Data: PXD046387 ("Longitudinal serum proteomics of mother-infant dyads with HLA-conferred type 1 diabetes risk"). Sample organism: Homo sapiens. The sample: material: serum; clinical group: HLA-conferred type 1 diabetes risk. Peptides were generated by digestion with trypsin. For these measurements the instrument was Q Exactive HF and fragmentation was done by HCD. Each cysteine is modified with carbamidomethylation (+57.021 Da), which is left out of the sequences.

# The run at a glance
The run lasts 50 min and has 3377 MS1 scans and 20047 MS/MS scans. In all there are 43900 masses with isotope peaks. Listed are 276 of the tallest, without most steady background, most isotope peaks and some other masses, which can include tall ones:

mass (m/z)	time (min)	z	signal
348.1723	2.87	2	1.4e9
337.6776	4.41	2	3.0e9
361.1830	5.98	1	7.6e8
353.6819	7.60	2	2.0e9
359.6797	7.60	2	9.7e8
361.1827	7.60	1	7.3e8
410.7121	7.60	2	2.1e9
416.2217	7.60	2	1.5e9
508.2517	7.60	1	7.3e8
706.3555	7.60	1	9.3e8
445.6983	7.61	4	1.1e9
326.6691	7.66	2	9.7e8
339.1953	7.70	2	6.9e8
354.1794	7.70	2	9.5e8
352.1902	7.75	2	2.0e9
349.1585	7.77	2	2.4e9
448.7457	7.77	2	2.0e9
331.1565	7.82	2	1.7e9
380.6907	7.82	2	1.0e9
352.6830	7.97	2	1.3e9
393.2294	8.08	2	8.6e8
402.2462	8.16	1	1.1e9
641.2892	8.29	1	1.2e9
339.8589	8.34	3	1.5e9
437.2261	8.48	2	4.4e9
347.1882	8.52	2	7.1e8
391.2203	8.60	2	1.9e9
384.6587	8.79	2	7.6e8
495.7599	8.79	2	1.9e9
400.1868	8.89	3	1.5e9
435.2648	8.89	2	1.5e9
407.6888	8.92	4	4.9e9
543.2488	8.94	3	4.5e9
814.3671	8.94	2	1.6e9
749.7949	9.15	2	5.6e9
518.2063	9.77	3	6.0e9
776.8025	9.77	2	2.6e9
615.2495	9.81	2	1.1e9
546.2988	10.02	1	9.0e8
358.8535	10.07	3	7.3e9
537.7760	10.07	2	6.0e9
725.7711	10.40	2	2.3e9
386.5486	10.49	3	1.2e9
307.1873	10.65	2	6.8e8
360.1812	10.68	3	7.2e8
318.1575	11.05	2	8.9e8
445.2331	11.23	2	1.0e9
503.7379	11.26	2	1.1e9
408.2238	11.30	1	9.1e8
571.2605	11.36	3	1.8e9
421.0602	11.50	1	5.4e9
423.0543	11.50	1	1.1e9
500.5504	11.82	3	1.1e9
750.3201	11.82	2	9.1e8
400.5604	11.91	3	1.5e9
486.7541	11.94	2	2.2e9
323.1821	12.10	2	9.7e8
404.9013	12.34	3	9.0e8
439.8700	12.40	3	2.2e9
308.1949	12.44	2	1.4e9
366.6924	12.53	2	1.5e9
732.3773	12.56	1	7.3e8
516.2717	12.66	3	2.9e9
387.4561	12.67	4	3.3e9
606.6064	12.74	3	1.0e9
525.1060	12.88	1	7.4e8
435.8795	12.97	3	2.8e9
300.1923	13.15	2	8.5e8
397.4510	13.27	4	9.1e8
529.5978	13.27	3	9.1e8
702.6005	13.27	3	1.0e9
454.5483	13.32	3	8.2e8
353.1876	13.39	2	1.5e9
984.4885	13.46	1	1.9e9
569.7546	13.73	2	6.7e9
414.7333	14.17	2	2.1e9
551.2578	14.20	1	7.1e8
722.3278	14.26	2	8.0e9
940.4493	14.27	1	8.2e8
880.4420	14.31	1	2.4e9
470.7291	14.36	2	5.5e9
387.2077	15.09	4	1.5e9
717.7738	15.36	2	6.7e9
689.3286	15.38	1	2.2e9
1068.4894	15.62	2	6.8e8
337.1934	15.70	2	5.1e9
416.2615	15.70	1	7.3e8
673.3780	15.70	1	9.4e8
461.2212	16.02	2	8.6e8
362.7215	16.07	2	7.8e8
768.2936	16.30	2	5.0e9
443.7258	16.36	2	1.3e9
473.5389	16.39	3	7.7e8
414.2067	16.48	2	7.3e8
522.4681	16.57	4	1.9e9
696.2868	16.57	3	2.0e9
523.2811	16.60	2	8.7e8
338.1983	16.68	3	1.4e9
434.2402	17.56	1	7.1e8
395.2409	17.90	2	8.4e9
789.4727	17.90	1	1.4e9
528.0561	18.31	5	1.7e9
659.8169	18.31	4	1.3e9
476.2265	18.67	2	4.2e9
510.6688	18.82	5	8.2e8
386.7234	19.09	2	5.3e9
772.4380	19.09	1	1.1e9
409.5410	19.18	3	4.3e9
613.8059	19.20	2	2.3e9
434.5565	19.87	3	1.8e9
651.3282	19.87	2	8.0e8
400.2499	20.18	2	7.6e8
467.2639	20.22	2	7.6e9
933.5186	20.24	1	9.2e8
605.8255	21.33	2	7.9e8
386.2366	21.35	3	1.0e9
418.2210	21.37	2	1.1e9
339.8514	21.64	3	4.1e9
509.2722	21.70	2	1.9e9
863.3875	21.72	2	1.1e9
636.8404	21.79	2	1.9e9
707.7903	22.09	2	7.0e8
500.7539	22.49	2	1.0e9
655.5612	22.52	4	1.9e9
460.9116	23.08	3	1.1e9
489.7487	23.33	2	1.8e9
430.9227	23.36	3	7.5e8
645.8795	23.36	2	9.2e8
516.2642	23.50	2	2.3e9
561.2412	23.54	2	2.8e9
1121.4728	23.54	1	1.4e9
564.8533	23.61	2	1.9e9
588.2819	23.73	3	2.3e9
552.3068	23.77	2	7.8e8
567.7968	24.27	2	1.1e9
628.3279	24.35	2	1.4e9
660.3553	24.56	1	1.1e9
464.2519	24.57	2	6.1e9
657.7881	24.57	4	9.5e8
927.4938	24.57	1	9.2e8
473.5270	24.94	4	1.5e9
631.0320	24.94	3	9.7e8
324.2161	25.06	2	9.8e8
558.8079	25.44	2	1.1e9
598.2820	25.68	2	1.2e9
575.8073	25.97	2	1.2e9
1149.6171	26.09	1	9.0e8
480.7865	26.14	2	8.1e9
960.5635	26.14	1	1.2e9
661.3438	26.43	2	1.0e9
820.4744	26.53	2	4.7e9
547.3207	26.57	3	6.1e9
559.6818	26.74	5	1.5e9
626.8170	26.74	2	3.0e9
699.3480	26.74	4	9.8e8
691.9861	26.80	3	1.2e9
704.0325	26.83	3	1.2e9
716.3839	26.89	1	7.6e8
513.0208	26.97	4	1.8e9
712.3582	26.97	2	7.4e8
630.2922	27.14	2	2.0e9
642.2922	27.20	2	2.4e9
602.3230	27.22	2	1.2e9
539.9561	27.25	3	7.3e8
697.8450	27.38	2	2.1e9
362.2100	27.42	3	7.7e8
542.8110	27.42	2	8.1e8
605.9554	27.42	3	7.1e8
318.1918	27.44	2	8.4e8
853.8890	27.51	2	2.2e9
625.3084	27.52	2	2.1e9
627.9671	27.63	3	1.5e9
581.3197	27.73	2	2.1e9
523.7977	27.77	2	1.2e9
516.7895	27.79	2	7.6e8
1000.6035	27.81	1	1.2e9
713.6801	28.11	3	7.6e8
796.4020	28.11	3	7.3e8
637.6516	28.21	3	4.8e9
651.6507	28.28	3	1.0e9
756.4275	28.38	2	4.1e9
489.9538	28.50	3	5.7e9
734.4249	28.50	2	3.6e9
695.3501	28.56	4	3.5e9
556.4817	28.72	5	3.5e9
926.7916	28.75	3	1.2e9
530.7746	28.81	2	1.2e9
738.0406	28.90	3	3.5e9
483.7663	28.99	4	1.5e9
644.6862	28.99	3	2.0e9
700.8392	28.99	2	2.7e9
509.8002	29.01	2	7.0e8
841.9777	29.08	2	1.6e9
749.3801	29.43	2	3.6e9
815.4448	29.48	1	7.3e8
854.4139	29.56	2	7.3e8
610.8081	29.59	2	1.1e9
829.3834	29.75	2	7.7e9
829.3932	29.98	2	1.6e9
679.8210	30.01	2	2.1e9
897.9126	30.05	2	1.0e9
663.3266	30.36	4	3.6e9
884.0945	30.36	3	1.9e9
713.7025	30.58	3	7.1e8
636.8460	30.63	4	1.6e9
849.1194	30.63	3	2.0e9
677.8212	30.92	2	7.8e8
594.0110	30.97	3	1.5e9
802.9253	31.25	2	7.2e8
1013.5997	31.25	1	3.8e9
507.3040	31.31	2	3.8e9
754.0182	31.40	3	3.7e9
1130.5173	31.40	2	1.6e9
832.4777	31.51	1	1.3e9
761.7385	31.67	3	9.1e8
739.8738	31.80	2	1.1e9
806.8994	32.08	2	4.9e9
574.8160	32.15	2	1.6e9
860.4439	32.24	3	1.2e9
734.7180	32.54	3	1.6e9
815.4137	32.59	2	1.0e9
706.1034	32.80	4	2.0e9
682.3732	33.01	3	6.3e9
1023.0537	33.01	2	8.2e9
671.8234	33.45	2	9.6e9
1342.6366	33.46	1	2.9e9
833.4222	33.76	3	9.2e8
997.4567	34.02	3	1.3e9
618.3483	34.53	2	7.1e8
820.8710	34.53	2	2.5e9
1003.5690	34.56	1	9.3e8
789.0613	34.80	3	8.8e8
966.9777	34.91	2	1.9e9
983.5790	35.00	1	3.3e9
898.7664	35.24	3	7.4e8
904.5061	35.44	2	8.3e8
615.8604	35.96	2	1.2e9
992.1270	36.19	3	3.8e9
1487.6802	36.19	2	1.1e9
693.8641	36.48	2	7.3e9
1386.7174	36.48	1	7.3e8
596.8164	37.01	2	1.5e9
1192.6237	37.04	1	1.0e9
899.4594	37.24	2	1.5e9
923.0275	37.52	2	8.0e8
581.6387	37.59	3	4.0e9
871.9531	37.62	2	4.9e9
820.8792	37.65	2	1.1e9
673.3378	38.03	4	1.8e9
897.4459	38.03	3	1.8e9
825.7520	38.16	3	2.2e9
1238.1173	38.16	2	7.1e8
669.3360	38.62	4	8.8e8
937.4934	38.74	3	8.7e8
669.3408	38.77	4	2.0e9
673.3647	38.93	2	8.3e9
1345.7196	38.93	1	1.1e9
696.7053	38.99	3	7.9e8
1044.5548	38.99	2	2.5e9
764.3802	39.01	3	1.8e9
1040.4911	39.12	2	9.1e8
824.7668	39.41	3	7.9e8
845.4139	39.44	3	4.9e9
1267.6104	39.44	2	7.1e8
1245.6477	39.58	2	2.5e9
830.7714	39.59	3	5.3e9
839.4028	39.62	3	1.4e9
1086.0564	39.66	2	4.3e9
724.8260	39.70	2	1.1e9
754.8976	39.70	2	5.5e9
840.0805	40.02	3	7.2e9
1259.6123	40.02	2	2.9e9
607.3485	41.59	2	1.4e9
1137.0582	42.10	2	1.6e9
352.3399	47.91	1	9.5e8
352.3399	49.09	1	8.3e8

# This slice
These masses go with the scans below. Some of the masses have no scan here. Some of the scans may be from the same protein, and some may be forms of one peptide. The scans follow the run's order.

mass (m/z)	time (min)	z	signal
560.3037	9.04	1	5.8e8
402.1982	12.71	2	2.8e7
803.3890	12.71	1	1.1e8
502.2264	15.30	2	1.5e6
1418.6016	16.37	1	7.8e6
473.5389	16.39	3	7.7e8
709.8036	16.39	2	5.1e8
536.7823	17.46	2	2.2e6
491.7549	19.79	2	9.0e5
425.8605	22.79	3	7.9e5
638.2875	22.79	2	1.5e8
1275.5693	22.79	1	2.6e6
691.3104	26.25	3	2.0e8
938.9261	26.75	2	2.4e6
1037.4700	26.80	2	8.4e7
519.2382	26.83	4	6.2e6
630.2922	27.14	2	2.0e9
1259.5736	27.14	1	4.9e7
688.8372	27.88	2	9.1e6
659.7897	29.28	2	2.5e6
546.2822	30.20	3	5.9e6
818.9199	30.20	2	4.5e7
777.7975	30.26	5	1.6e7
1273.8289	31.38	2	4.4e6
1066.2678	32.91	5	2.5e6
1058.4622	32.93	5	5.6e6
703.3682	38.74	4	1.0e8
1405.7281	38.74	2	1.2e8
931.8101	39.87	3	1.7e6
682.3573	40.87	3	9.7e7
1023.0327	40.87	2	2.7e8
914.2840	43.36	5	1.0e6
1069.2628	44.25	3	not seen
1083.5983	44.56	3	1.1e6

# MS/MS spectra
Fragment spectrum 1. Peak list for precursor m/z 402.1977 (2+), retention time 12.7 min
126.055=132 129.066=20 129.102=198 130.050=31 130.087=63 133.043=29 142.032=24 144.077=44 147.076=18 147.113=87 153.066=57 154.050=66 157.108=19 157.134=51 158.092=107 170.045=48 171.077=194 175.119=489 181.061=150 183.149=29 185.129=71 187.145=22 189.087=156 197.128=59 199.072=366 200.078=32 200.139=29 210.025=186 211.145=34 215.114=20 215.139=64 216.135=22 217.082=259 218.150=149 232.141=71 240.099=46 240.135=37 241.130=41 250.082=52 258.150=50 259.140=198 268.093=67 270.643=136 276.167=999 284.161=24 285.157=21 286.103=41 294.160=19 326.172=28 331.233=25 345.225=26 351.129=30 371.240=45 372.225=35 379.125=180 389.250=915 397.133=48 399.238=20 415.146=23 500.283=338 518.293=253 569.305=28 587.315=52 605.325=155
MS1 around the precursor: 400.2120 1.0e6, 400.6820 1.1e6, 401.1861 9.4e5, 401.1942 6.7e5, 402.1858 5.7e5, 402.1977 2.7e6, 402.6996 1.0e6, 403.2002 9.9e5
Proposed peptides:
#1 [Gln->pyro-Glu]-QSSEITR, confident
Matched peaks: y2 = 276.167 | y3 = 389.250 | y1 = 175.119 | b2 = 199.072 | y4-H2O = 500.283 | internal-SE = 217.082 | y4 = 518.293 | y2-NH3 = 259.140 | a2 = 171.077 | internal-SE-CO = 189.087 | y5 = 605.325 | b2-H2O = 181.061 | y1-NH3 = 158.092 | b3-H2O = 268.093 | internal-IT = 215.139 | internal-IT-H2O = 197.128 | y5-H2O = 587.315 | b4-H2O = 397.133 | y3-H2O = 371.240 | b3 = 286.103 | y3-NH3 = 372.225 | b4 = 415.146 | internal-IT-CO = 187.145 | y1-H2O = 157.108 | y5-H2O 2+ = 294.160

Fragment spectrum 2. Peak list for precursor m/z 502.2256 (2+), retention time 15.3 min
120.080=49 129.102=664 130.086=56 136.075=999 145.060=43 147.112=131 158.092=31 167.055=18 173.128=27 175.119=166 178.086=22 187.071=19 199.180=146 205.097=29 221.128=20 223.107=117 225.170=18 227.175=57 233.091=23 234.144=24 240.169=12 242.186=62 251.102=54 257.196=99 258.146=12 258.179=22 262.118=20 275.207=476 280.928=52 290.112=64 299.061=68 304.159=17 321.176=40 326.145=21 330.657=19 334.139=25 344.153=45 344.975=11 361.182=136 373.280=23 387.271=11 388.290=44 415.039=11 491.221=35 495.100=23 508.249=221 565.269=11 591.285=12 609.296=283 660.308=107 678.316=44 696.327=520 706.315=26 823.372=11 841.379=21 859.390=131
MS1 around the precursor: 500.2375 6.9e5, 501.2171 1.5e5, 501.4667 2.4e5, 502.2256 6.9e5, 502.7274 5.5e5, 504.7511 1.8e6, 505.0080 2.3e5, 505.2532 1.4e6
Proposed peptides:
#1 GSYSTFGER, confident
Matched peaks: imm. Y = 136.075 | y6 = 696.327 | y5 = 609.296 | y4 = 508.249 | y1 = 175.119 | y3 = 361.182 | y7 = 859.390 | internal-SY-CO = 223.107 | b3-H2O = 290.112 | internal-SY = 251.102 | imm. F = 120.080 | y3-NH3 = 344.153 | y6-H2O = 678.316 | b2 = 145.060 | y4-NH3 = 491.221 | y1-NH3 = 158.092 | internal-FG = 205.097 | internal-FGE = 334.139 | internal-SY-H2O = 233.091 | y7-H2O = 841.379 | internal-GE = 187.071 | y2 = 304.159 | y5-H2O = 591.285

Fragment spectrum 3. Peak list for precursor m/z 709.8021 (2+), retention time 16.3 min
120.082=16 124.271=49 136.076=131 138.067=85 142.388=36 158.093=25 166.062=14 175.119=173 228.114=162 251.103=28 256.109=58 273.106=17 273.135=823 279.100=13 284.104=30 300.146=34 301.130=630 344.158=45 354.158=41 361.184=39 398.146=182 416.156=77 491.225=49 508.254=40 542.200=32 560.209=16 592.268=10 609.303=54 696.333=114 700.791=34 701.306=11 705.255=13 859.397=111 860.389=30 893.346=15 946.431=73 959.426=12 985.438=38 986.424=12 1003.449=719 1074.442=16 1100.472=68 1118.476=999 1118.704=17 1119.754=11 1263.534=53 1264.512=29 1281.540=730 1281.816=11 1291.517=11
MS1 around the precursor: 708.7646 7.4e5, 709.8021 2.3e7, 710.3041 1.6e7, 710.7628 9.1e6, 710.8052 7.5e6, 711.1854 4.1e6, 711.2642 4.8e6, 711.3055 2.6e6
Against scan 2, the neutral mass is about 415.15 Da heavier. Recurring here: scan 2's y1, y3, y4, y5, y6 and y7. Shifted by that mass: scan 2's b2 to 560.209 (b5 here).
Proposed peptides:
#1 HYDGSYSTFGER, confident
Matched peaks: y10 = 1118.476 | a2 = 273.135 | y11 = 1281.540 | y9 = 1003.449 | b2 = 301.130 | b3-H2O = 398.146 | y1 = 175.119 | imm. Y = 136.076 | y6 = 696.333 | y7 = 859.397 | b3 = 416.156 | y8 = 946.431 | y10-H2O = 1100.472 | y5 = 609.303 | y11-H2O = 1263.534 | y4-NH3 = 491.225 | y3-NH3 = 344.158 | y4 = 508.254 | y3 = 361.184 | y9-H2O = 985.438 | b5-H2O = 542.200 | y11-NH3 = 1264.512 | internal-SY = 251.103 | y1-NH3 = 158.093 | b5 = 560.209 | imm. F = 120.082 | b8-H2O = 893.346 | internal-YD = 279.100 | y9-NH3 = 986.424 | y5-NH3 = 592.268

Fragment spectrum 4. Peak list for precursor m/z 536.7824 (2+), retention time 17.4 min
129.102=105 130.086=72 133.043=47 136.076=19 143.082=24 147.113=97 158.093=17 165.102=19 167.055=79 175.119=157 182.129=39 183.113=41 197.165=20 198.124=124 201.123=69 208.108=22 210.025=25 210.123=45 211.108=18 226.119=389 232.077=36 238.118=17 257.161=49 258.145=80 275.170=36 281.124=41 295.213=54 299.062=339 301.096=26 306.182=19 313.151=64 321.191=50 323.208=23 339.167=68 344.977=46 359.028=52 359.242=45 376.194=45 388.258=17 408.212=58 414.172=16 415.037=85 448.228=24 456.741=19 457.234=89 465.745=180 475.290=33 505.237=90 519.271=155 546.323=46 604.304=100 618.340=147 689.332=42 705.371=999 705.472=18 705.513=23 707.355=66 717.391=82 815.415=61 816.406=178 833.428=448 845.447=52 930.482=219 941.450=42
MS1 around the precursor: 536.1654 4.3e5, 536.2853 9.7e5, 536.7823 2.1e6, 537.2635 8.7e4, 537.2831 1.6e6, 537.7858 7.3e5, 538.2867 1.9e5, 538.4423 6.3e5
Proposed peptides:
#1 AAPQSVCALR, confident
Matched peaks: y6 = 705.371 | y7 = 833.428 | internal-PQ = 226.119 | y8 = 930.482 | y8 2+ = 465.745 | y7-NH3 = 816.406 | y1 = 175.119 | y4 = 519.271 | y5 = 618.340 | internal-PQ-CO = 198.124 | y8-NH3 2+ = 457.234 | internal-PQS = 313.151 | y7-H2O = 815.415 | y7-H2O 2+ = 408.212 | imm. C(cam) = 133.043 | y3 = 359.242 | internal-CA = 232.077 | b2 = 143.082 | y8-H2O 2+ = 456.741 | y1-NH3 = 158.093

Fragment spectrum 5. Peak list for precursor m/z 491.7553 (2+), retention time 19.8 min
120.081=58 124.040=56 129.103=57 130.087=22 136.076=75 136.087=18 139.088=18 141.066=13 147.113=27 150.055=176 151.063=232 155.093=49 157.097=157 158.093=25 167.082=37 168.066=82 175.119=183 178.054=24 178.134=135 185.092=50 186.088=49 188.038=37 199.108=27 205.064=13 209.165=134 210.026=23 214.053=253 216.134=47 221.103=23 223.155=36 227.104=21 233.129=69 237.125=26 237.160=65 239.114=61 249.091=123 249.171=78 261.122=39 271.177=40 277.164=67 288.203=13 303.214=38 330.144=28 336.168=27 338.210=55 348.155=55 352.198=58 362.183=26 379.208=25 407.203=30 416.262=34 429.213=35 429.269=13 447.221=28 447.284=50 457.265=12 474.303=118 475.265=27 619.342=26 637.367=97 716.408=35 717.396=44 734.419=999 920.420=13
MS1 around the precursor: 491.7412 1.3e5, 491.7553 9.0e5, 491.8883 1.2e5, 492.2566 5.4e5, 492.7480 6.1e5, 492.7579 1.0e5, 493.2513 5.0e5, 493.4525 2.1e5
Proposed peptides:
#1 TM[Oxidation]PYSVIR, confident
Matched peaks: y6 = 734.419 | y1 = 175.119 | b2 = 249.091 | y4 = 474.303 | y5 = 637.367 | imm. Y = 136.076 | internal-PYS = 348.155 | b2-CH4SO = 185.092 | y6-NH3 = 717.396 | y2-NH3 = 271.177 | y6-H2O = 716.408 | internal-PYSV = 447.221 | internal-PYS-H2O = 330.144 | y1-NH3 = 158.093 | y2 = 288.203

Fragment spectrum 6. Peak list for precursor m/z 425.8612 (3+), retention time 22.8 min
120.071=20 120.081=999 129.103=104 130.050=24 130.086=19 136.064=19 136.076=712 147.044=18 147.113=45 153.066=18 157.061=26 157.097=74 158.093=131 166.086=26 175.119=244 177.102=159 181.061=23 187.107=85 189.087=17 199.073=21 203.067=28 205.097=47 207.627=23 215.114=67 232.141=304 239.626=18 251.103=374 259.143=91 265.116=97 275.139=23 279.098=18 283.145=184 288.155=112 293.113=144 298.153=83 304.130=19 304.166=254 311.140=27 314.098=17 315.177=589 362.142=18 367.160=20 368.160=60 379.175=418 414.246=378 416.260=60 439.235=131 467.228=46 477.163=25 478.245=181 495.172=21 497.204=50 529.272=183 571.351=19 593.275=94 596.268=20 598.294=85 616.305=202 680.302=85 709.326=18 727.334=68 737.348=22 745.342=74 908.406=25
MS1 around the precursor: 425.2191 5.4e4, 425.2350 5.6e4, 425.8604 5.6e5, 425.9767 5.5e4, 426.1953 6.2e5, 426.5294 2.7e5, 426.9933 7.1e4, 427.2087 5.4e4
Proposed peptides:
#1 VGFYESDVM[Oxidation]GR, confident
Matched peaks: imm. F = 120.081 | imm. Y = 136.076 | y3-CH4SO = 315.177 | y3 = 379.175 | y4-CH4SO = 414.246 | y2 = 232.141 | b3 = 304.166 | y1 = 175.119 | y6-CH4SO = 616.305 | internal-FY-CO = 283.145 | y5-CH4SO = 529.272 | y4 = 478.245 | internal-GF-CO = 177.102 | internal-YE = 293.113 | y1-NH3 = 158.093 | a4 = 439.235 | a2 = 129.103 | internal-YE-CO = 265.116 | y5 = 593.275 | y6 = 680.302 | b2 = 157.097 | y2-NH3 = 215.114 | internal-GFY = 368.160 | internal-GFYE = 497.204 | internal-GF = 205.097 | b4 = 467.228 | internal-SD = 203.067 | internal-FY = 311.140 | y8-CH4SO = 908.406 | y4-CH4SO 2+ = 207.627 | internal-YESD = 495.172 | b5 = 596.268 | internal-VM[Oxidation]G = 304.130 | y4 2+ = 239.626

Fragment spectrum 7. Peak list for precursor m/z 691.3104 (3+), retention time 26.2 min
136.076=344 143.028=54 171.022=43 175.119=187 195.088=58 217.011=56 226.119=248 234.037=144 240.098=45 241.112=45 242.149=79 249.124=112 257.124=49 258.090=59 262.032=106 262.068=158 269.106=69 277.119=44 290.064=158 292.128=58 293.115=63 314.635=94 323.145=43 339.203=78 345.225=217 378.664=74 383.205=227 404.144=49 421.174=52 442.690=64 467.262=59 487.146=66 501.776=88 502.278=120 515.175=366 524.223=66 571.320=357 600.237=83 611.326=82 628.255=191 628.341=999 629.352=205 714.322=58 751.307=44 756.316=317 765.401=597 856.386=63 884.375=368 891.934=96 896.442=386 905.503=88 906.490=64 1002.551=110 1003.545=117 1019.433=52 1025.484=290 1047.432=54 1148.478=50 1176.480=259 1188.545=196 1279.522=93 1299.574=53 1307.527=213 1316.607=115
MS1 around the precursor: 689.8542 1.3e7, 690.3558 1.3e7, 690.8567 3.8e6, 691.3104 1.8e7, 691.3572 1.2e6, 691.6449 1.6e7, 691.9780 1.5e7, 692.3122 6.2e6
Proposed peptides: no peptide assigned

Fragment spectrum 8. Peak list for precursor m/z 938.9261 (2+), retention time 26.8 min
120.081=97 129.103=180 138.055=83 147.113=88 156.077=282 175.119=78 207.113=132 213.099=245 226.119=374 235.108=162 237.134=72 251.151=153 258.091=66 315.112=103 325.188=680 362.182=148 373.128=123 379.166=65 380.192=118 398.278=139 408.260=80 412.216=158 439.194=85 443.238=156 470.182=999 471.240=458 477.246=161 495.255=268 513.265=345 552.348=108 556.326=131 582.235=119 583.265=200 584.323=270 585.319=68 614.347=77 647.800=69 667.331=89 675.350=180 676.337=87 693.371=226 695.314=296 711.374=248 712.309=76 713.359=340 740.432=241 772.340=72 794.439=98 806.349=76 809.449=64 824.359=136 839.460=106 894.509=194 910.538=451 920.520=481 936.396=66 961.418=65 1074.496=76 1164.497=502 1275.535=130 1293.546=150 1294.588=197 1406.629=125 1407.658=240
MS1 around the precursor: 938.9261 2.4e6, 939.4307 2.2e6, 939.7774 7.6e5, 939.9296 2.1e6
Proposed peptides:
#1 SFVHLEPMSHELPCGH, confident
Matched peaks: y4 = 470.182 | y10 = 1164.497 | b4 = 471.240 | b6 = 713.359 | internal-PMSHEL = 695.314 | y1 = 156.077 | b5 = 584.323 | y2 = 213.099 | b12 = 1407.658 | y5 = 583.265 | b11 = 1294.588 | b2 = 235.108 | internal-HLEP = 477.246 | a4 = 443.238 | internal-HL = 251.151 | y11 = 1293.546 | internal-HLE-H2O = 362.182 | a2 = 207.113 | a5 = 556.326 | y11-H2O = 1275.535 | y12 = 1406.629 | y3 = 373.128 | internal-PMSHE = 582.235 | internal-HLE = 380.192 | internal-PCG = 315.112 | imm. F = 120.081 | y6 = 712.309 | y13 2+ = 772.340 | internal-VH = 237.134 | b11 2+ = 647.800 | internal-PC = 258.091 | y8 = 936.396

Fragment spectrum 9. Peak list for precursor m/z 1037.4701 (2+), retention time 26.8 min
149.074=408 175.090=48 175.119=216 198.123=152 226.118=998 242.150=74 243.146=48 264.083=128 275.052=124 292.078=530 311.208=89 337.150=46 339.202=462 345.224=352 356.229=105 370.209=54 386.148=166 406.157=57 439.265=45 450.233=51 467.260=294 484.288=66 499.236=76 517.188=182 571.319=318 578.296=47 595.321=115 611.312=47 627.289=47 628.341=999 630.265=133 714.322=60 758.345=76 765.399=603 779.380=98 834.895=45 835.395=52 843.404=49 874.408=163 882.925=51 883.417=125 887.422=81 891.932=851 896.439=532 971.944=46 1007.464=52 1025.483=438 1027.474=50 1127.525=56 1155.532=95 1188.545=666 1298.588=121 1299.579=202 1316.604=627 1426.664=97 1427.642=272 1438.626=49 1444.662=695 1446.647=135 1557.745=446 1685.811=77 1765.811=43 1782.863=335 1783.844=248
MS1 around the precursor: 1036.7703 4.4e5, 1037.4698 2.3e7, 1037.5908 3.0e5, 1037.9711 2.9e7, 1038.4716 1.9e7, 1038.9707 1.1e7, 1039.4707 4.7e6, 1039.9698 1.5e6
Proposed peptides:
#1 MCPQLQQYEMHGPEGLR, confident
Matched peaks: y6 = 628.341 | internal-PQ = 226.118 | y15 2+ = 891.932 | y12 = 1444.662 | y10 = 1188.545 | y11 = 1316.604 | y7 = 765.399 | y8 = 896.439 | b2 = 292.078 | internal-PQL = 339.202 | y13 = 1557.745 | y9 = 1025.483 | y3 = 345.224 | y15 = 1782.863 | y5 = 571.319 | internal-PQLQ = 467.260 | y12-NH3 = 1427.642 | y1 = 175.119 | y11-NH3 = 1299.579 | b4 = 517.188 | internal-CPQ = 386.148 | internal-PQ-CO = 198.123 | a2 = 264.083 | y15-NH3 2+ = 883.417 | y11-H2O = 1298.588 | internal-PQLQQ = 595.321 | y13 2+ = 779.380 | y12-H2O = 1426.664 | y14 = 1685.811 | internal-CPQL = 499.236 | internal-QL = 242.150 | y12-NH3 2+ = 714.322 | internal-QLQ = 370.209 | y9-H2O = 1007.464 | y14-NH3 2+ isotope = 835.395 | y15-H2O 2+ = 882.925 | y14 2+ = 843.404 | y6-NH3 = 611.312 | y16 2+ = 971.944 | y14-NH3 2+ = 834.895

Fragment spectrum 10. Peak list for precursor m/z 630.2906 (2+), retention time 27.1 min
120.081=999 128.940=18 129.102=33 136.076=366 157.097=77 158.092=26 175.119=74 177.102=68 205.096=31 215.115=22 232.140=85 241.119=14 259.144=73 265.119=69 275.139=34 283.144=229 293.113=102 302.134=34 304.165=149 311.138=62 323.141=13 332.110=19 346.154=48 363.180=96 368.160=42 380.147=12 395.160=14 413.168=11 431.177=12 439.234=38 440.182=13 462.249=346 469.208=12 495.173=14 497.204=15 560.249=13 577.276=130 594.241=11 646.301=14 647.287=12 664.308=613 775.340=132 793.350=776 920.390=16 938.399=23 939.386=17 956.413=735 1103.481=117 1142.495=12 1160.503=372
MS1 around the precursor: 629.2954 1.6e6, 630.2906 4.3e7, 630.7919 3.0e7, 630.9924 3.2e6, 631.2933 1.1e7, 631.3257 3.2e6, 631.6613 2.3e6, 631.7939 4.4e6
Compared with scan 6, this peptide measures about 16.00 Da lighter. Shared peaks include scan 6's b2, b3, y1 and y2. Moved by the same mass: scan 6's y3 to 363.180, y4 to 462.249, y5 to 577.276, y6 to 664.308.
Proposed peptides:
#1 VGFYESDVMGR, confident
Matched peaks: imm. F = 120.081 | y7 = 793.350 | y8 = 956.413 | y6 = 664.308 | y10 = 1160.503 | imm. Y = 136.076 | y4 = 462.249 | internal-FY-CO = 283.144 | b3 = 304.165 | y7-H2O = 775.340 | y5 = 577.276 | y9 = 1103.481 | internal-YE = 293.113 | y3 = 363.180 | y2 = 232.140 | b2 = 157.097 | y1 = 175.119 | internal-YE-CO = 265.119 | internal-GF-CO = 177.102 | internal-FY = 311.138 | y3-NH3 = 346.154 | internal-GFY = 368.160 | internal-SDV = 302.134 | a2 = 129.102 | internal-GF = 205.096 | y1-NH3 = 158.092 | y8-H2O = 938.399 | y2-NH3 = 215.115 | internal-ESD = 332.110 | y8-NH3 = 939.386 | internal-GFYE = 497.204 | y6-H2O = 646.301 | internal-YESD = 495.173 | internal-FYE = 440.182 | y5-NH3 = 560.249 | y6-NH3 = 647.287 | internal-ESDV = 431.177 | internal-YES = 380.147 | y10-H2O = 1142.495

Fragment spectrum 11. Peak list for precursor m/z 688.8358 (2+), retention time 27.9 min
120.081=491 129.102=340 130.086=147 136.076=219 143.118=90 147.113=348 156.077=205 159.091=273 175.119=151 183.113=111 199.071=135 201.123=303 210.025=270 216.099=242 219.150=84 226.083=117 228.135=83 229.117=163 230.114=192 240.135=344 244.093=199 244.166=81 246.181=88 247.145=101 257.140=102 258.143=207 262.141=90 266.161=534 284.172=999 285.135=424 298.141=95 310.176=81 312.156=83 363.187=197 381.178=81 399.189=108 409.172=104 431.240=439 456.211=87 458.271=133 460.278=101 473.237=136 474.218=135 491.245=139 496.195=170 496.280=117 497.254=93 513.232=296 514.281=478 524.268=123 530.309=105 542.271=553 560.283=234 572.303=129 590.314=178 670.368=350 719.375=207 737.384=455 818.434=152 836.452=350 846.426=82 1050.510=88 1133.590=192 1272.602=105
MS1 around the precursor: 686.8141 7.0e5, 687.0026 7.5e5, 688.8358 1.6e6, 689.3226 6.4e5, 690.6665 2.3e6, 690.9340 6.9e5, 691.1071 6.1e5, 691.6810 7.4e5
Proposed peptides:
#1 NED[Dehydrated]SLVFVQTDK, possible
#2 NEDS[Dehydrated]LVFVQTDK, unlikely
Matched peaks, assuming the first: imm. F = 120.081 | y6 = 737.384 | y7 = 836.452 | y1 = 147.113 | y1-H2O = 129.102 | a2 = 216.099 | y6-H2O = 719.375 | b2 = 244.093 | y3 = 363.187 | y10 = 1133.590 | y5 = 590.314 | y7-H2O = 818.434 | y1-NH3 = 130.086 | y4 = 491.245 | y4-H2O = 473.237 | y4-NH3 = 474.218 | y5-H2O = 572.303 | b2-H2O = 226.083 | internal-D[Dehydrated]SL = 298.141 | y2 = 262.141

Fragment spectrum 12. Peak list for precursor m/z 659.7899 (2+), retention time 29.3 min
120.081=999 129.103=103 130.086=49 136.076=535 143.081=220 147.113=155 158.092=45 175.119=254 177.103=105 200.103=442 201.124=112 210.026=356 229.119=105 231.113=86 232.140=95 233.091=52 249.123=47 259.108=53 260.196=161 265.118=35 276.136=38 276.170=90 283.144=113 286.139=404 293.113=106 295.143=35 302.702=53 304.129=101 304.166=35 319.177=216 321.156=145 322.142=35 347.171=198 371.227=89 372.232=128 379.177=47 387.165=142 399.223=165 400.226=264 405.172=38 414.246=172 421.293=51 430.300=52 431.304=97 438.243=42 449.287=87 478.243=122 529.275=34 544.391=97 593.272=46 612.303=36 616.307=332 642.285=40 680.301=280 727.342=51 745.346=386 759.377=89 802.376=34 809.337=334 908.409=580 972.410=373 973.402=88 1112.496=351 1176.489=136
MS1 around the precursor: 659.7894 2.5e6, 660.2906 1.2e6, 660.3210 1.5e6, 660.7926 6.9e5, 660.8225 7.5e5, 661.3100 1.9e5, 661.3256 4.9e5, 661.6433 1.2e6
Against scan 6, this peptide measures about 43.00 Da heavier. The peaks in common include that scan's y1, y2, y3, y4, y5 and y6. Shifted by that mass: scan 6's b2 to 200.103, b3 to 347.171.
Proposed peptides:
#1 [Carbamyl]-VGFYESDVM[Oxidation]GR, probable
Matched peaks: imm. F = 120.081 | y8-CH4SO = 908.409 | imm. Y = 136.076 | b2 = 200.103 | y7-CH4SO = 745.346 | y8 = 972.410 | y10-CH4SO = 1112.496 | y7 = 809.337 | y6-CH4SO = 616.307 | y6 = 680.301 | y1 = 175.119 | b1 = 143.081 | a3 = 319.177 | b3 = 347.171 | y4-CH4SO = 414.246 | y10 = 1176.489 | y4 = 478.243 | internal-YE = 293.113 | y2 = 232.140 | y3 = 379.177 | y5 = 593.272 | y1-NH3 = 158.092 | y7 2+ = 405.172 | internal-YE-CO = 265.118 | y5-CH4SO = 529.275

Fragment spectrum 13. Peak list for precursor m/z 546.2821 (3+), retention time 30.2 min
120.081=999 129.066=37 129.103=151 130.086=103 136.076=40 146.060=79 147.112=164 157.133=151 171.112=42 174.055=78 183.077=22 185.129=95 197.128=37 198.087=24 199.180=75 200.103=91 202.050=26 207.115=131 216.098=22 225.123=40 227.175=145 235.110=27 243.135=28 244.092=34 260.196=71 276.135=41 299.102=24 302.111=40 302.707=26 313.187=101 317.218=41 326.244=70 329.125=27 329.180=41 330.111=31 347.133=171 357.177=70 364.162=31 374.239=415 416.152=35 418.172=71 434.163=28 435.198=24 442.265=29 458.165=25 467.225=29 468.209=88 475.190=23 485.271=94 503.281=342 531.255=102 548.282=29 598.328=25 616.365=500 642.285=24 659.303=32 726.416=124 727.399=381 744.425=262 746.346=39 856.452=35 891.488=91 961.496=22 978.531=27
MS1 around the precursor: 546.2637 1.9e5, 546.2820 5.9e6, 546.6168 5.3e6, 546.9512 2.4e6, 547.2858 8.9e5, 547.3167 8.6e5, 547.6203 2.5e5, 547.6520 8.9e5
Proposed peptides:
#1 IAQW[Dioxidation]QSFQLEGGLK, probable
Matched peaks: imm. F = 120.081 | y6 = 616.365 | y4 = 374.239 | y7-NH3 = 727.399 | y5 = 503.281 | y7 = 744.425 | internal-QW[Dioxidation] = 347.133 | y1 = 147.112 | y1-H2O = 129.103 | a2 = 157.133 | y7-H2O = 726.416 | y1-NH3 = 130.086 | b4 = 531.255 | b3 = 313.187 | b2 = 185.129 | y5-H2O = 485.271 | y8 = 891.488 | internal-AQ = 200.103 | internal-AQW[Dioxidation] = 418.172 | y2 = 260.196 | internal-LEGG = 357.177 | internal-GL = 171.112 | internal-FQ = 276.135 | y3 = 317.218 | internal-LE-H2O = 225.123 | b6 = 746.346 | internal-EGG = 244.092 | internal-W[Dioxidation]QS = 434.163 | internal-LE = 243.135 | y9 = 978.531 | b5-NH3 = 642.285 | internal-QS-H2O = 198.087 | internal-QW[Dioxidation]Q = 475.190 | internal-QS = 216.098 | y9-NH3 = 961.496

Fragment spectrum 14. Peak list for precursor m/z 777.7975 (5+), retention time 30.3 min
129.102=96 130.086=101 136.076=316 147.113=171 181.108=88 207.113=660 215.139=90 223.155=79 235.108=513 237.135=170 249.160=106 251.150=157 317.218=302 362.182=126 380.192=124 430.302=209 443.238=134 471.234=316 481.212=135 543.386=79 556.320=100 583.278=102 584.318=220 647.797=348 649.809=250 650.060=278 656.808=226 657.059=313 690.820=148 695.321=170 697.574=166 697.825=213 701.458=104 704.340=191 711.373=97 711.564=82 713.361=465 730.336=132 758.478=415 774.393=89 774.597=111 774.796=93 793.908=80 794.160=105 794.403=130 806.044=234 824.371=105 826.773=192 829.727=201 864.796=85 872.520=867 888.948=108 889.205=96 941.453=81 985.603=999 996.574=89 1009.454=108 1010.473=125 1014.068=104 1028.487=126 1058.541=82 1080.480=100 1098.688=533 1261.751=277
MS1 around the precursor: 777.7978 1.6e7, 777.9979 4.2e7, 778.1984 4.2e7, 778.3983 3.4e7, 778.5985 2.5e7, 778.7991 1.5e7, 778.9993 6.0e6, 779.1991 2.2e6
Against scan 8, the neutral mass is about 2008.11 Da heavier. Recurring here: scan 8's b2, b4, b5, b6 and b11 2+.
Proposed peptides:
#1 SFVHLEPMSHELPCGHTQTVQAHYILNGGTLLGLK, confident
Matched peaks: y10 = 985.603 | y9 = 872.520 | a2 = 207.113 | y11 = 1098.688 | b2 = 235.108 | b6 = 713.361 | y8 = 758.478 | b11 2+ = 647.797 | b4 = 471.234 | imm. Y = 136.076 | y3 = 317.218 | y12 = 1261.751 | b21 3+ = 806.044 | b5 = 584.318 | y4 = 430.302 | b22 3+ = 829.727 | y23 3+ = 826.773 | b12 2+ = 704.340 | y1 = 147.113 | internal-PMSHEL = 695.321 | internal-VH = 237.135 | internal-HL = 251.150 | a4 = 443.238 | b19 3+ = 730.336 | b9 = 1028.487 | internal-HLE-H2O = 362.182 | b9-H2O = 1010.473 | internal-HLE = 380.192 | precursor-NH3 5+ isotope = 774.597 | y7 = 701.458 | y19 2+ = 1014.068 | b10 2+ = 583.278 | y1-NH3 = 130.086 | a5 = 556.320 | y1-H2O = 129.102 | precursor-NH3 5+ 2nd isotope = 774.796 | internal-TL = 215.139 | precursor-NH3 5+ = 774.393 | b8 = 941.453 | y5 = 543.386 | internal-HL-CO = 223.155

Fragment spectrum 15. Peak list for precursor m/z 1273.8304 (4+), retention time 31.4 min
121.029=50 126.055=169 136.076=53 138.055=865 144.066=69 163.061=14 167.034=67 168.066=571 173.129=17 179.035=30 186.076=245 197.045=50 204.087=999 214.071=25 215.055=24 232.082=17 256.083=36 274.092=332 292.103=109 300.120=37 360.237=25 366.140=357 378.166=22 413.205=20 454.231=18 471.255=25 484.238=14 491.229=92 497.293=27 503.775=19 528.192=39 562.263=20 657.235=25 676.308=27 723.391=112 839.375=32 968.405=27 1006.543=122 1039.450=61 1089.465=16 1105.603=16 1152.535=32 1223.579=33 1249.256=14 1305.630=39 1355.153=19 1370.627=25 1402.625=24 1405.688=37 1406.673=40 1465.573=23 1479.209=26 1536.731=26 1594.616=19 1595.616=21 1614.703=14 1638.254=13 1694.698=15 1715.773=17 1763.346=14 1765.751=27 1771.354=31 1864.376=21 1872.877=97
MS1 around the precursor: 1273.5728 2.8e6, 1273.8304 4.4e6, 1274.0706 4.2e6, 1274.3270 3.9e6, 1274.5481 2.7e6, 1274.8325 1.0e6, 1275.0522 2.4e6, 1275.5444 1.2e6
Proposed peptides:
#1 SLGNVN[Glycan:HexNAc3Hex4NeuAc1]FTVSAEALESQELCGTEVPSVPEHGRK via the M+2 peak, probable
Matched peaks: HexNAc oxonium = 204.087 | HexNAc fragment oxonium = 138.055 | HexNAc-2H2O oxonium = 168.066 | HexHexNAc oxonium = 366.140 | NeuAc-H2O oxonium = 274.092 | HexNAc-H2O oxonium = 186.076 | y9 = 1006.543 | y6 = 723.391 | NeuAc oxonium = 292.103 | Y1 2+ = 1872.877 | HexNAc fragment oxonium = 144.066 | Hex2HexNAc oxonium = 528.192 | y24 2+ = 1305.630 | y26 2+ = 1405.688 | Y0 2+ = 1771.354 | y4 = 497.293 | y27 2+ = 1479.209 | y3 = 360.237 | HexHexNAcNeuAc oxonium = 657.235 | b5 = 471.255 | internal-EVPS = 413.205 | y25 2+ = 1355.153 | y9 2+ = 503.775 | b5-NH3 = 454.231 | a2 = 173.129 | y10 = 1105.603

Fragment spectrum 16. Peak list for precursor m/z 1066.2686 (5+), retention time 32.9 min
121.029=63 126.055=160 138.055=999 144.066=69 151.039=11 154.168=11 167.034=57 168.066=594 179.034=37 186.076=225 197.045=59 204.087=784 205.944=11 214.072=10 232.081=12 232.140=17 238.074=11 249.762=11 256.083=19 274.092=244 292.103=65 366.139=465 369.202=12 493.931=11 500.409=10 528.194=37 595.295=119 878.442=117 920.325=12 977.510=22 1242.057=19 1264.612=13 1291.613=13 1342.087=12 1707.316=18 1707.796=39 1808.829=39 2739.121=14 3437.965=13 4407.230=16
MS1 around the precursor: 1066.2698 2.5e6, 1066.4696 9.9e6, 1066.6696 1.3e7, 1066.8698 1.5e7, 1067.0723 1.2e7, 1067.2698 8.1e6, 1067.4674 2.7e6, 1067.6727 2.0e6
Proposed peptides: not identified

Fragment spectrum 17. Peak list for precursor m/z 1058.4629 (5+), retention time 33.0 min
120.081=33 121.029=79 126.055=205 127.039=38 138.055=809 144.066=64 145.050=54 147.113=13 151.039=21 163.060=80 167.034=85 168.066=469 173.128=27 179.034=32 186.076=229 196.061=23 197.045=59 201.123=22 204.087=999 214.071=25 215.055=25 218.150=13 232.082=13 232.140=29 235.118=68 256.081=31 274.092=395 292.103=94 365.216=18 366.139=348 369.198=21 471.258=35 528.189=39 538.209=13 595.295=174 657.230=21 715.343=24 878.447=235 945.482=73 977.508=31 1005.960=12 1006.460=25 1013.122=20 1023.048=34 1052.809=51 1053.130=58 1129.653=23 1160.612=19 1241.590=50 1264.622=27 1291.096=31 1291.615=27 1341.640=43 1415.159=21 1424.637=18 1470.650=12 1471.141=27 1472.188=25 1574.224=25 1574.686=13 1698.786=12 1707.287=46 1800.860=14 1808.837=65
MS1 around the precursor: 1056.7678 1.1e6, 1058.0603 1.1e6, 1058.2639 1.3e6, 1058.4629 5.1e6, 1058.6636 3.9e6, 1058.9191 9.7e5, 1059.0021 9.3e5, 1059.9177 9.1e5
Proposed peptides:
#1 SLGNVN[Glycan:HexNAc3Hex6NeuAc1]FTVSAEALESQELCGTEVPSVPEHGR via the M+2 peak, probable
Matched peaks: HexNAc oxonium = 204.087 | HexNAc fragment oxonium = 138.055 | HexNAc-2H2O oxonium = 168.066 | NeuAc-H2O oxonium = 274.092 | HexHexNAc oxonium = 366.139 | y8 = 878.447 | HexNAc-H2O oxonium = 186.076 | y5 = 595.295 | NeuAc oxonium = 292.103 | Y1 2+ = 1808.837 | HexNAc fragment oxonium = 144.066 | y23 2+ = 1241.590 | Y0 2+ = 1707.287 | y25 2+ = 1341.640 | Hex2HexNAc oxonium = 528.189 | b5 = 471.258 | imm. F = 120.081 | y24 2+ = 1291.096 | y9 = 977.508 | y2 = 232.140 | a2 = 173.128 | y12 = 1264.622 | y27 2+ = 1472.188 | y18 2+ isotope = 1006.460 | b7-NH3 = 715.343 | b2 = 201.123 | HexHexNAcNeuAc oxonium = 657.230 | y26 2+ = 1415.159 | y3 = 369.198 | y13 = 1424.637 | y18 2+ = 1005.960

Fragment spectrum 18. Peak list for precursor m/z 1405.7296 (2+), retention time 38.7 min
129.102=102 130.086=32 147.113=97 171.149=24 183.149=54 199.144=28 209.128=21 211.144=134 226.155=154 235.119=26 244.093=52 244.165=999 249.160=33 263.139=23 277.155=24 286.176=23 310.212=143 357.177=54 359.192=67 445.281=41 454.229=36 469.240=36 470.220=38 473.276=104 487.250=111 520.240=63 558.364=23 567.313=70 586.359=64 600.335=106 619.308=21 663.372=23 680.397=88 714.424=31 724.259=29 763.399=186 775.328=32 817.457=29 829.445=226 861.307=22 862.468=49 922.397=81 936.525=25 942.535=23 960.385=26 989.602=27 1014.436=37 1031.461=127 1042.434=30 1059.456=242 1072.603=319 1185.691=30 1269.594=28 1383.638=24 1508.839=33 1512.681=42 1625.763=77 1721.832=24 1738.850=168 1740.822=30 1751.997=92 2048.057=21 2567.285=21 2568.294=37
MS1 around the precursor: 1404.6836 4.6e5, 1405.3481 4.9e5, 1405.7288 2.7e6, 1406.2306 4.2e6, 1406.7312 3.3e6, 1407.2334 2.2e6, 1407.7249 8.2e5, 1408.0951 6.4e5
Proposed peptides:
#1 VVSMDENFHPLNELIPLVYIQDPK, confident
Matched peaks: y2 = 244.165 | y9 = 1072.603 | b9 = 1059.456 | y6 = 763.399 | b15 = 1738.850 | y2-H2O = 226.155 | internal-PLV = 310.212 | internal-PL = 211.144 | a9 = 1031.461 | y4 = 487.250 | y5 = 600.335 | internal-PLVY = 473.276 | y1-H2O = 129.102 | y1 = 147.113 | y15 = 1751.997 | internal-PLNELI = 680.397 | b8 = 922.397 | b14 = 1625.763 | internal-PLNEL = 567.313 | y3 = 359.192 | internal-PLVYI = 586.359 | internal-YIQD = 520.240 | internal-PL-CO = 183.149 | internal-LNE = 357.177 | internal-EN = 244.093 | y7 = 862.468 | b13 = 1512.681 | y4-NH3 = 470.220 | b22 isotope = 2568.294 | y4-H2O = 469.240 | internal-PLNE = 454.229 | internal-YI-CO = 249.160 | b7 = 775.328 | y1-NH3 = 130.086 | b9-NH3 = 1042.434 | y10 = 1185.691 | b2 = 199.144 | b11 = 1269.594 | internal-HP = 235.119 | y16-NH3 2+ = 936.525 | internal-YI = 277.155 | b12 = 1383.638 | a2 = 171.149 | b15-NH3 = 1721.832 | b3 = 286.176 | internal-VY = 263.139 | b22 = 2567.285 | b18 = 2048.057

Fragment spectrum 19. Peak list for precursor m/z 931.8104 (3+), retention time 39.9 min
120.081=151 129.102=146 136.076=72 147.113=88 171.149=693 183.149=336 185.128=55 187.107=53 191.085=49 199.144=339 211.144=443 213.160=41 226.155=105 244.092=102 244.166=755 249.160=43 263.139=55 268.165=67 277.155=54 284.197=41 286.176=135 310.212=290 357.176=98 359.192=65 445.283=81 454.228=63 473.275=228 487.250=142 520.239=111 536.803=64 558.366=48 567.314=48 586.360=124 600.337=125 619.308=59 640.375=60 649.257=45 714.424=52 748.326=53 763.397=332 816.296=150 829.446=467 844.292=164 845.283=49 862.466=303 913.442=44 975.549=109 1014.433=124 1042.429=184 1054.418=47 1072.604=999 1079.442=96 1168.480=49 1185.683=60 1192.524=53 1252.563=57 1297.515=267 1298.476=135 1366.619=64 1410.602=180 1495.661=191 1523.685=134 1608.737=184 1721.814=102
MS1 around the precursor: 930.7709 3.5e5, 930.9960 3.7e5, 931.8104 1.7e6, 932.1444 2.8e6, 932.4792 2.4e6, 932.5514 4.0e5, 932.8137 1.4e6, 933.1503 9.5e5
Compared with scan 18, the neutral mass is about 17.04 Da lighter. Recurring here: that scan's y2, y3, y4, y5, y6, y7, y9 and y10. Shifted by that mass: scan 18's b9 to 1042.429, b11 to 1252.563, b12 to 1366.619, b13 to 1495.661, b14 to 1608.737.
Proposed peptides:
#1 VVSMDEN[Ammonia-loss]FHPLNELIPLVYIQDPK, likely
Matched peaks: y9 = 1072.604 | y2 = 244.166 | a2 = 171.149 | internal-PL = 211.144 | b2 = 199.144 | internal-PL-CO = 183.149 | y6 = 763.397 | y7 = 862.466 | internal-PLV = 310.212 | internal-PLVY = 473.275 | b13 = 1495.661 | b9 = 1042.429 | b14 = 1608.737 | imm. F = 120.081 | y1-H2O = 129.102 | y4 = 487.250 | b3 = 286.176 | y5 = 600.337 | internal-PLVYI = 586.360 | a9 = 1014.433 | internal-YIQD = 520.239 | y8 = 975.549 | y2-H2O = 226.155 | internal-NE = 244.092 | b15 = 1721.814 | internal-LNE = 357.176 | y1 = 147.113 | imm. Y = 136.076 | b3-H2O = 268.165 | y3 = 359.192 | b12 = 1366.619 | y9 2+ = 536.803 | internal-PLNE = 454.228 | y10 = 1185.683 | b11 = 1252.563 | internal-VY = 263.139 | internal-YI = 277.155 | b13 2+ = 748.326 | internal-VS = 187.107 | internal-PLNEL = 567.314 | internal-YI-CO = 249.160 | internal-LV = 213.160

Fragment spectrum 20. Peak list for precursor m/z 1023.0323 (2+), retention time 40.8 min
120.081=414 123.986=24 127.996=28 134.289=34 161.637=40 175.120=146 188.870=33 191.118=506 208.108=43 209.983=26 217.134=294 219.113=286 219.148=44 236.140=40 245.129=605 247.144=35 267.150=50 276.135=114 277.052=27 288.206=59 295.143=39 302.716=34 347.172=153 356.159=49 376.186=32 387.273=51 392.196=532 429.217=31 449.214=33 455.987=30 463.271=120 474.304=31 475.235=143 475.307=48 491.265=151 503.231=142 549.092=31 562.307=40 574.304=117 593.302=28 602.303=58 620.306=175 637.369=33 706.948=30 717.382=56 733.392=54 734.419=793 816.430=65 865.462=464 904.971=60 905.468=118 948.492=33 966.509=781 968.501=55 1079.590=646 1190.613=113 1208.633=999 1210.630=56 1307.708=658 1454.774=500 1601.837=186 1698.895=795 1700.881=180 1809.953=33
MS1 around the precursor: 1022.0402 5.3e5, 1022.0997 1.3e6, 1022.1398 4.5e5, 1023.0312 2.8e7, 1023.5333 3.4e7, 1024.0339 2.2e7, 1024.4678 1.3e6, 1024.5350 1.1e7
Relative to scan 5, this peptide measures about 1062.55 Da heavier. Recurring here: scan 5's y1, y2, y4, y5 and y6.
Proposed peptides:
#1 AFQPFFVELTMPYSVIR, confident
Matched peaks: y10 = 1208.633 | y14 = 1698.895 | y6 = 734.419 | y8 = 966.509 | y11 = 1307.708 | y9 = 1079.590 | internal-PF = 245.129 | internal-PFF = 392.196 | a2 = 191.118 | y12 = 1454.774 | y7 = 865.462 | imm. F = 120.081 | internal-PF-CO = 217.134 | b2 = 219.113 | y13 = 1601.837 | internal-PFFVE = 620.306 | b3 = 347.172 | internal-PFFV = 491.265 | y1 = 175.120 | y15-NH3 2+ = 905.468 | internal-FQ = 276.135 | y10-H2O = 1190.613 | y15-H2O 2+ = 904.971 | y2 = 288.206 | internal-PFFVEL = 733.392 | y3 = 387.273 | internal-FF-CO = 267.150 | internal-FV-CO = 219.148 | internal-FF = 295.143 | internal-FV = 247.144 | y5 = 637.369 | y8-H2O = 948.492 | internal-FVE = 376.186 | y4 = 474.304

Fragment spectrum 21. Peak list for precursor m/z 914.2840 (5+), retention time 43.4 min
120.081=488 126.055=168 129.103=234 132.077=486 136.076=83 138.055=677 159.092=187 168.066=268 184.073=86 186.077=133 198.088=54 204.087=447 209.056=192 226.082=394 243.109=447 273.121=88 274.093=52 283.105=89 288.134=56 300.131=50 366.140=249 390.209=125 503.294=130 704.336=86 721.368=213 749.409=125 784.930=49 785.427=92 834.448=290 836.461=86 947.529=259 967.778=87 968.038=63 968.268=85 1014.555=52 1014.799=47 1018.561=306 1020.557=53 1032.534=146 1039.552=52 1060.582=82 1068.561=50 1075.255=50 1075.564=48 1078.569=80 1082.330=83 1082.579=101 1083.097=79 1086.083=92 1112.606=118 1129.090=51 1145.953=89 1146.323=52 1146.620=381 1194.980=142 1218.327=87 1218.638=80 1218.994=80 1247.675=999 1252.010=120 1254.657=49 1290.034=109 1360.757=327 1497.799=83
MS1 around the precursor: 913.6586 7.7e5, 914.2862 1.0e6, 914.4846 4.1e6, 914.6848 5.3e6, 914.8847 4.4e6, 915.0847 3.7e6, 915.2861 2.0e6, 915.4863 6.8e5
Proposed peptides:
#1 NQGNTWLTAFVLKTFAQARAYIFIDEAHITQALIW[Dioxidation]LSQR, possible
Matched peaks: y10 = 1247.675 | imm. F = 120.081 | b2 = 243.109 | b2-NH3 = 226.082 | y9 = 1146.620 | y11 = 1360.757 | y8 = 1018.561 | y6 = 834.448 | y7 = 947.529 | y5 = 721.368 | imm. W = 159.092 | y4 = 503.294 | y3 = 390.209 | y12 2+ = 749.409 | y32 3+ = 1252.010 | y28 3+ = 1112.606 | y13 2+ isotope = 785.427 | b3-NH3 = 283.105 | internal-GNT = 273.121 | y31 3+ = 1218.327 | y5-NH3 = 704.336 | imm. Y = 136.076 | internal-TW = 288.134 | b3 = 300.131 | y13 2+ = 784.930

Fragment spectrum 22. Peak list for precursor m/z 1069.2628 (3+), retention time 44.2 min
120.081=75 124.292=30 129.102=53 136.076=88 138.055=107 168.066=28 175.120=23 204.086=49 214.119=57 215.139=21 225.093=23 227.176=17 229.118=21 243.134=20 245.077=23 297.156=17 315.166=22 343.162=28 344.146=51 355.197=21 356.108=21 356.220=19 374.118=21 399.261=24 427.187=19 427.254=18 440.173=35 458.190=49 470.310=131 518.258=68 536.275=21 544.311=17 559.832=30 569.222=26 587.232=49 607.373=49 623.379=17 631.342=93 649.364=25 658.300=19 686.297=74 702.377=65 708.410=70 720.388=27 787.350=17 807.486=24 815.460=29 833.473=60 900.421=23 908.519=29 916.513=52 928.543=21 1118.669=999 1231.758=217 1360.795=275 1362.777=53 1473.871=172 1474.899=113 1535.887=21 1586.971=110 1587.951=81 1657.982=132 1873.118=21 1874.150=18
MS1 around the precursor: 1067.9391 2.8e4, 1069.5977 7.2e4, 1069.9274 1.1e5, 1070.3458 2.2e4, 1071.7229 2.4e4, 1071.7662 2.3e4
Proposed peptides:
#1 GGVEDEVTLSAYITIALLEIPLTVTHPVVR, confident
Matched peaks: y10 = 1118.669 | y12 = 1360.795 | y11 = 1231.758 | y13 = 1473.871 | y15 = 1657.982 | y4 = 470.310 | y14 = 1586.971 | imm. Y = 136.076 | b7 = 686.297 | y6 = 708.410 | b3 = 214.119 | internal-VED = 344.146 | y5 = 607.373 | b5 = 458.190 | b6 = 587.232 | b5-H2O = 440.173 | y10 2+ = 559.832 | y8 = 908.519 | b4 = 343.162 | b6-H2O = 569.222 | internal-PLTVTH = 649.364 | y7 = 807.486 | internal-ITIA = 399.261 | y1 = 175.120 | internal-ED = 245.077 | b9 = 900.421 | a4 = 315.166 | internal-EDE = 374.118 | internal-TL = 215.139 | internal-VE = 229.118 | internal-EDE-H2O = 356.108 | internal-LE = 243.134 | internal-LLE = 356.220 | internal-ALLE = 427.254 | internal-LL = 227.176 | b8 = 787.350

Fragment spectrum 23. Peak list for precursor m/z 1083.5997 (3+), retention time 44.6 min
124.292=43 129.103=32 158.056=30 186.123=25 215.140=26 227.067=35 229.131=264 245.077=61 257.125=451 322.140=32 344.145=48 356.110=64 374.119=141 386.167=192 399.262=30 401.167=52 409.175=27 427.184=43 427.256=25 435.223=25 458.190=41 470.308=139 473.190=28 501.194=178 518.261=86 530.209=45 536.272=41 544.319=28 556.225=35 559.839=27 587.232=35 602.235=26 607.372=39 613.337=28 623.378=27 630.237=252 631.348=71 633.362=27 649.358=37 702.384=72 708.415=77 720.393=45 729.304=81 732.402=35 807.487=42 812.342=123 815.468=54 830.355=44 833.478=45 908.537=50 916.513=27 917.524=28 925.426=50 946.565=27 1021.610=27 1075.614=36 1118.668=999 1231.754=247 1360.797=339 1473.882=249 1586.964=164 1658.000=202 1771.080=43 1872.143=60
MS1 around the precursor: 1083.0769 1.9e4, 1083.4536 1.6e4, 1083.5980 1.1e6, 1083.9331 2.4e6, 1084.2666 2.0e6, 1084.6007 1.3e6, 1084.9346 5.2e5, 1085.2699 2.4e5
Against scan 22, the neutral mass is about 43.01 Da heavier. Shared peaks include that scan's y8, y10, y10 2+, y11, y12, y13, y14 and y15. Shifted by that mass: that scan's b3 to 257.125, b4 to 386.167, b5 to 501.194, b6 to 630.237, b7 to 729.304.
Proposed peptides:
#1 [Carbamyl]-GGVEDEVTLSAYITIALLEIPLTVTHPVVR, probable
Matched peaks: y10 = 1118.668 | b3 = 257.125 | y12 = 1360.797 | a3 = 229.131 | b6 = 630.237 | y13 = 1473.882 | y11 = 1231.754 | y15 = 1658.000 | b4 = 386.167 | b5 = 501.194 | y14 = 1586.964 | internal-EDE = 374.119 | y4 = 470.308 | b8-H2O = 812.342 | b7 = 729.304 | y6 = 708.415 | internal-EDE-H2O = 356.110 | internal-ED = 245.077 | y17 = 1872.143 | internal-GVED = 401.167 | b9-H2O = 925.426 | y8 = 908.537 | internal-VED = 344.145 | b8 = 830.355 | y16 = 1771.080 | y7 = 807.487 | y5 = 607.372 | internal-ED-H2O = 227.067 | internal-SAY = 322.140 | b2 = 158.056 | internal-ITIA = 399.262 | internal-VEDE = 473.190 | y9 = 1021.610 | y10 2+ = 559.839 | internal-TL = 215.140 | internal-ALLE = 427.256 | internal-LSAY = 435.223

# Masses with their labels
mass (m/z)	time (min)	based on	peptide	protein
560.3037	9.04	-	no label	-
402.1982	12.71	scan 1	[Gln->pyro-Glu]-QSSEITR	A2M
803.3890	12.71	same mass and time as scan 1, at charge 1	[Gln->pyro-Glu]-QSSEITR	A2M
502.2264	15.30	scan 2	GSYSTFGER	A2M (or a close relative)
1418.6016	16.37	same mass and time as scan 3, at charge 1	HYDGSYSTFGER	A2M
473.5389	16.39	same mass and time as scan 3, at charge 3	HYDGSYSTFGER	A2M
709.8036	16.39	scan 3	HYDGSYSTFGER	A2M
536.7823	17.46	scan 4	AAPQSVCALR	A2M
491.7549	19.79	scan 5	TM[Oxidation]PYSVIR	A2M (or a close relative)
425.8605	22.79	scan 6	VGFYESDVM[Oxidation]GR	A2M
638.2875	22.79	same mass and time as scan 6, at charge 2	VGFYESDVM[Oxidation]GR	A2M
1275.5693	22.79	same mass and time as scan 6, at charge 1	VGFYESDVM[Oxidation]GR	A2M
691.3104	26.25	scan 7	no label	-
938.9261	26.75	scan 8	SFVHLEPMSHELPCGH	A2M
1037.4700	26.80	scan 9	MCPQLQQYEMHGPEGLR	A2M
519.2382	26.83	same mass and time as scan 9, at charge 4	MCPQLQQYEMHGPEGLR	A2M
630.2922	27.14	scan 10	VGFYESDVMGR	A2M
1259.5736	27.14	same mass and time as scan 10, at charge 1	VGFYESDVMGR	A2M
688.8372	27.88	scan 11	NED[Dehydrated]SLVFVQTDK (site uncertain)	A2M
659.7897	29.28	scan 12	[Carbamyl]-VGFYESDVM[Oxidation]GR	A2M
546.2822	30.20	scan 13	IAQW[Dioxidation]QSFQLEGGLK	A2M
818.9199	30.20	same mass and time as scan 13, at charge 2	IAQW[Dioxidation]QSFQLEGGLK	A2M
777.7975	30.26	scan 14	SFVHLEPMSHELPCGHTQTVQAHYILNGGTLLGLK	A2M
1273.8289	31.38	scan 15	SLGNVN[Glycan:HexNAc3Hex4NeuAc1]FTVSAEALESQELCGTEVPSVPEHGRK via the M+2 peak	A2M
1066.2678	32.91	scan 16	no label	-
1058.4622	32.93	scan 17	SLGNVN[Glycan:HexNAc3Hex6NeuAc1]FTVSAEALESQELCGTEVPSVPEHGR via the M+2 peak	A2M
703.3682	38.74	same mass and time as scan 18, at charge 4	VVSMDENFHPLNELIPLVYIQDPK	A2M
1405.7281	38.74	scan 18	VVSMDENFHPLNELIPLVYIQDPK	A2M
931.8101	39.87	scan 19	VVSMDEN[Ammonia-loss]FHPLNELIPLVYIQDPK (uncertain)	A2M, if the peptide is right
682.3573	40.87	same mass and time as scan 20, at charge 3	AFQPFFVELTMPYSVIR	A2M (or a close relative)
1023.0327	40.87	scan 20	AFQPFFVELTMPYSVIR	A2M (or a close relative)
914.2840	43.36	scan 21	NQGNTWLTAFVLKTFAQARAYIFIDEAHITQALIW[Dioxidation]LSQR (only a guess)	A2M, if the peptide is right
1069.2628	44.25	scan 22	GGVEDEVTLSAYITIALLEIPLTVTHPVVR	A2M
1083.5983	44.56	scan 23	[Carbamyl]-GGVEDEVTLSAYITIALLEIPLTVTHPVVR	A2M

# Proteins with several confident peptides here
- Scans 1, 2, 3, 4, 5, 6, 8, 9, 10, 11, 12, 13, 14, 15, 17, 18, 20, 22 and 23: 16 peptides of Alpha-2-macroglobulin (A2M, P01023). These scans cover residues 124-135, 148-171, 175-188, 339-345, 457-491, 589-598, 688-715, 788-804, 864-896, 1020-1031 and 1093-1122 of its 1474 residues. 3 of the peptides could also come from a close relative. Scans 19 and 21 may belong here too.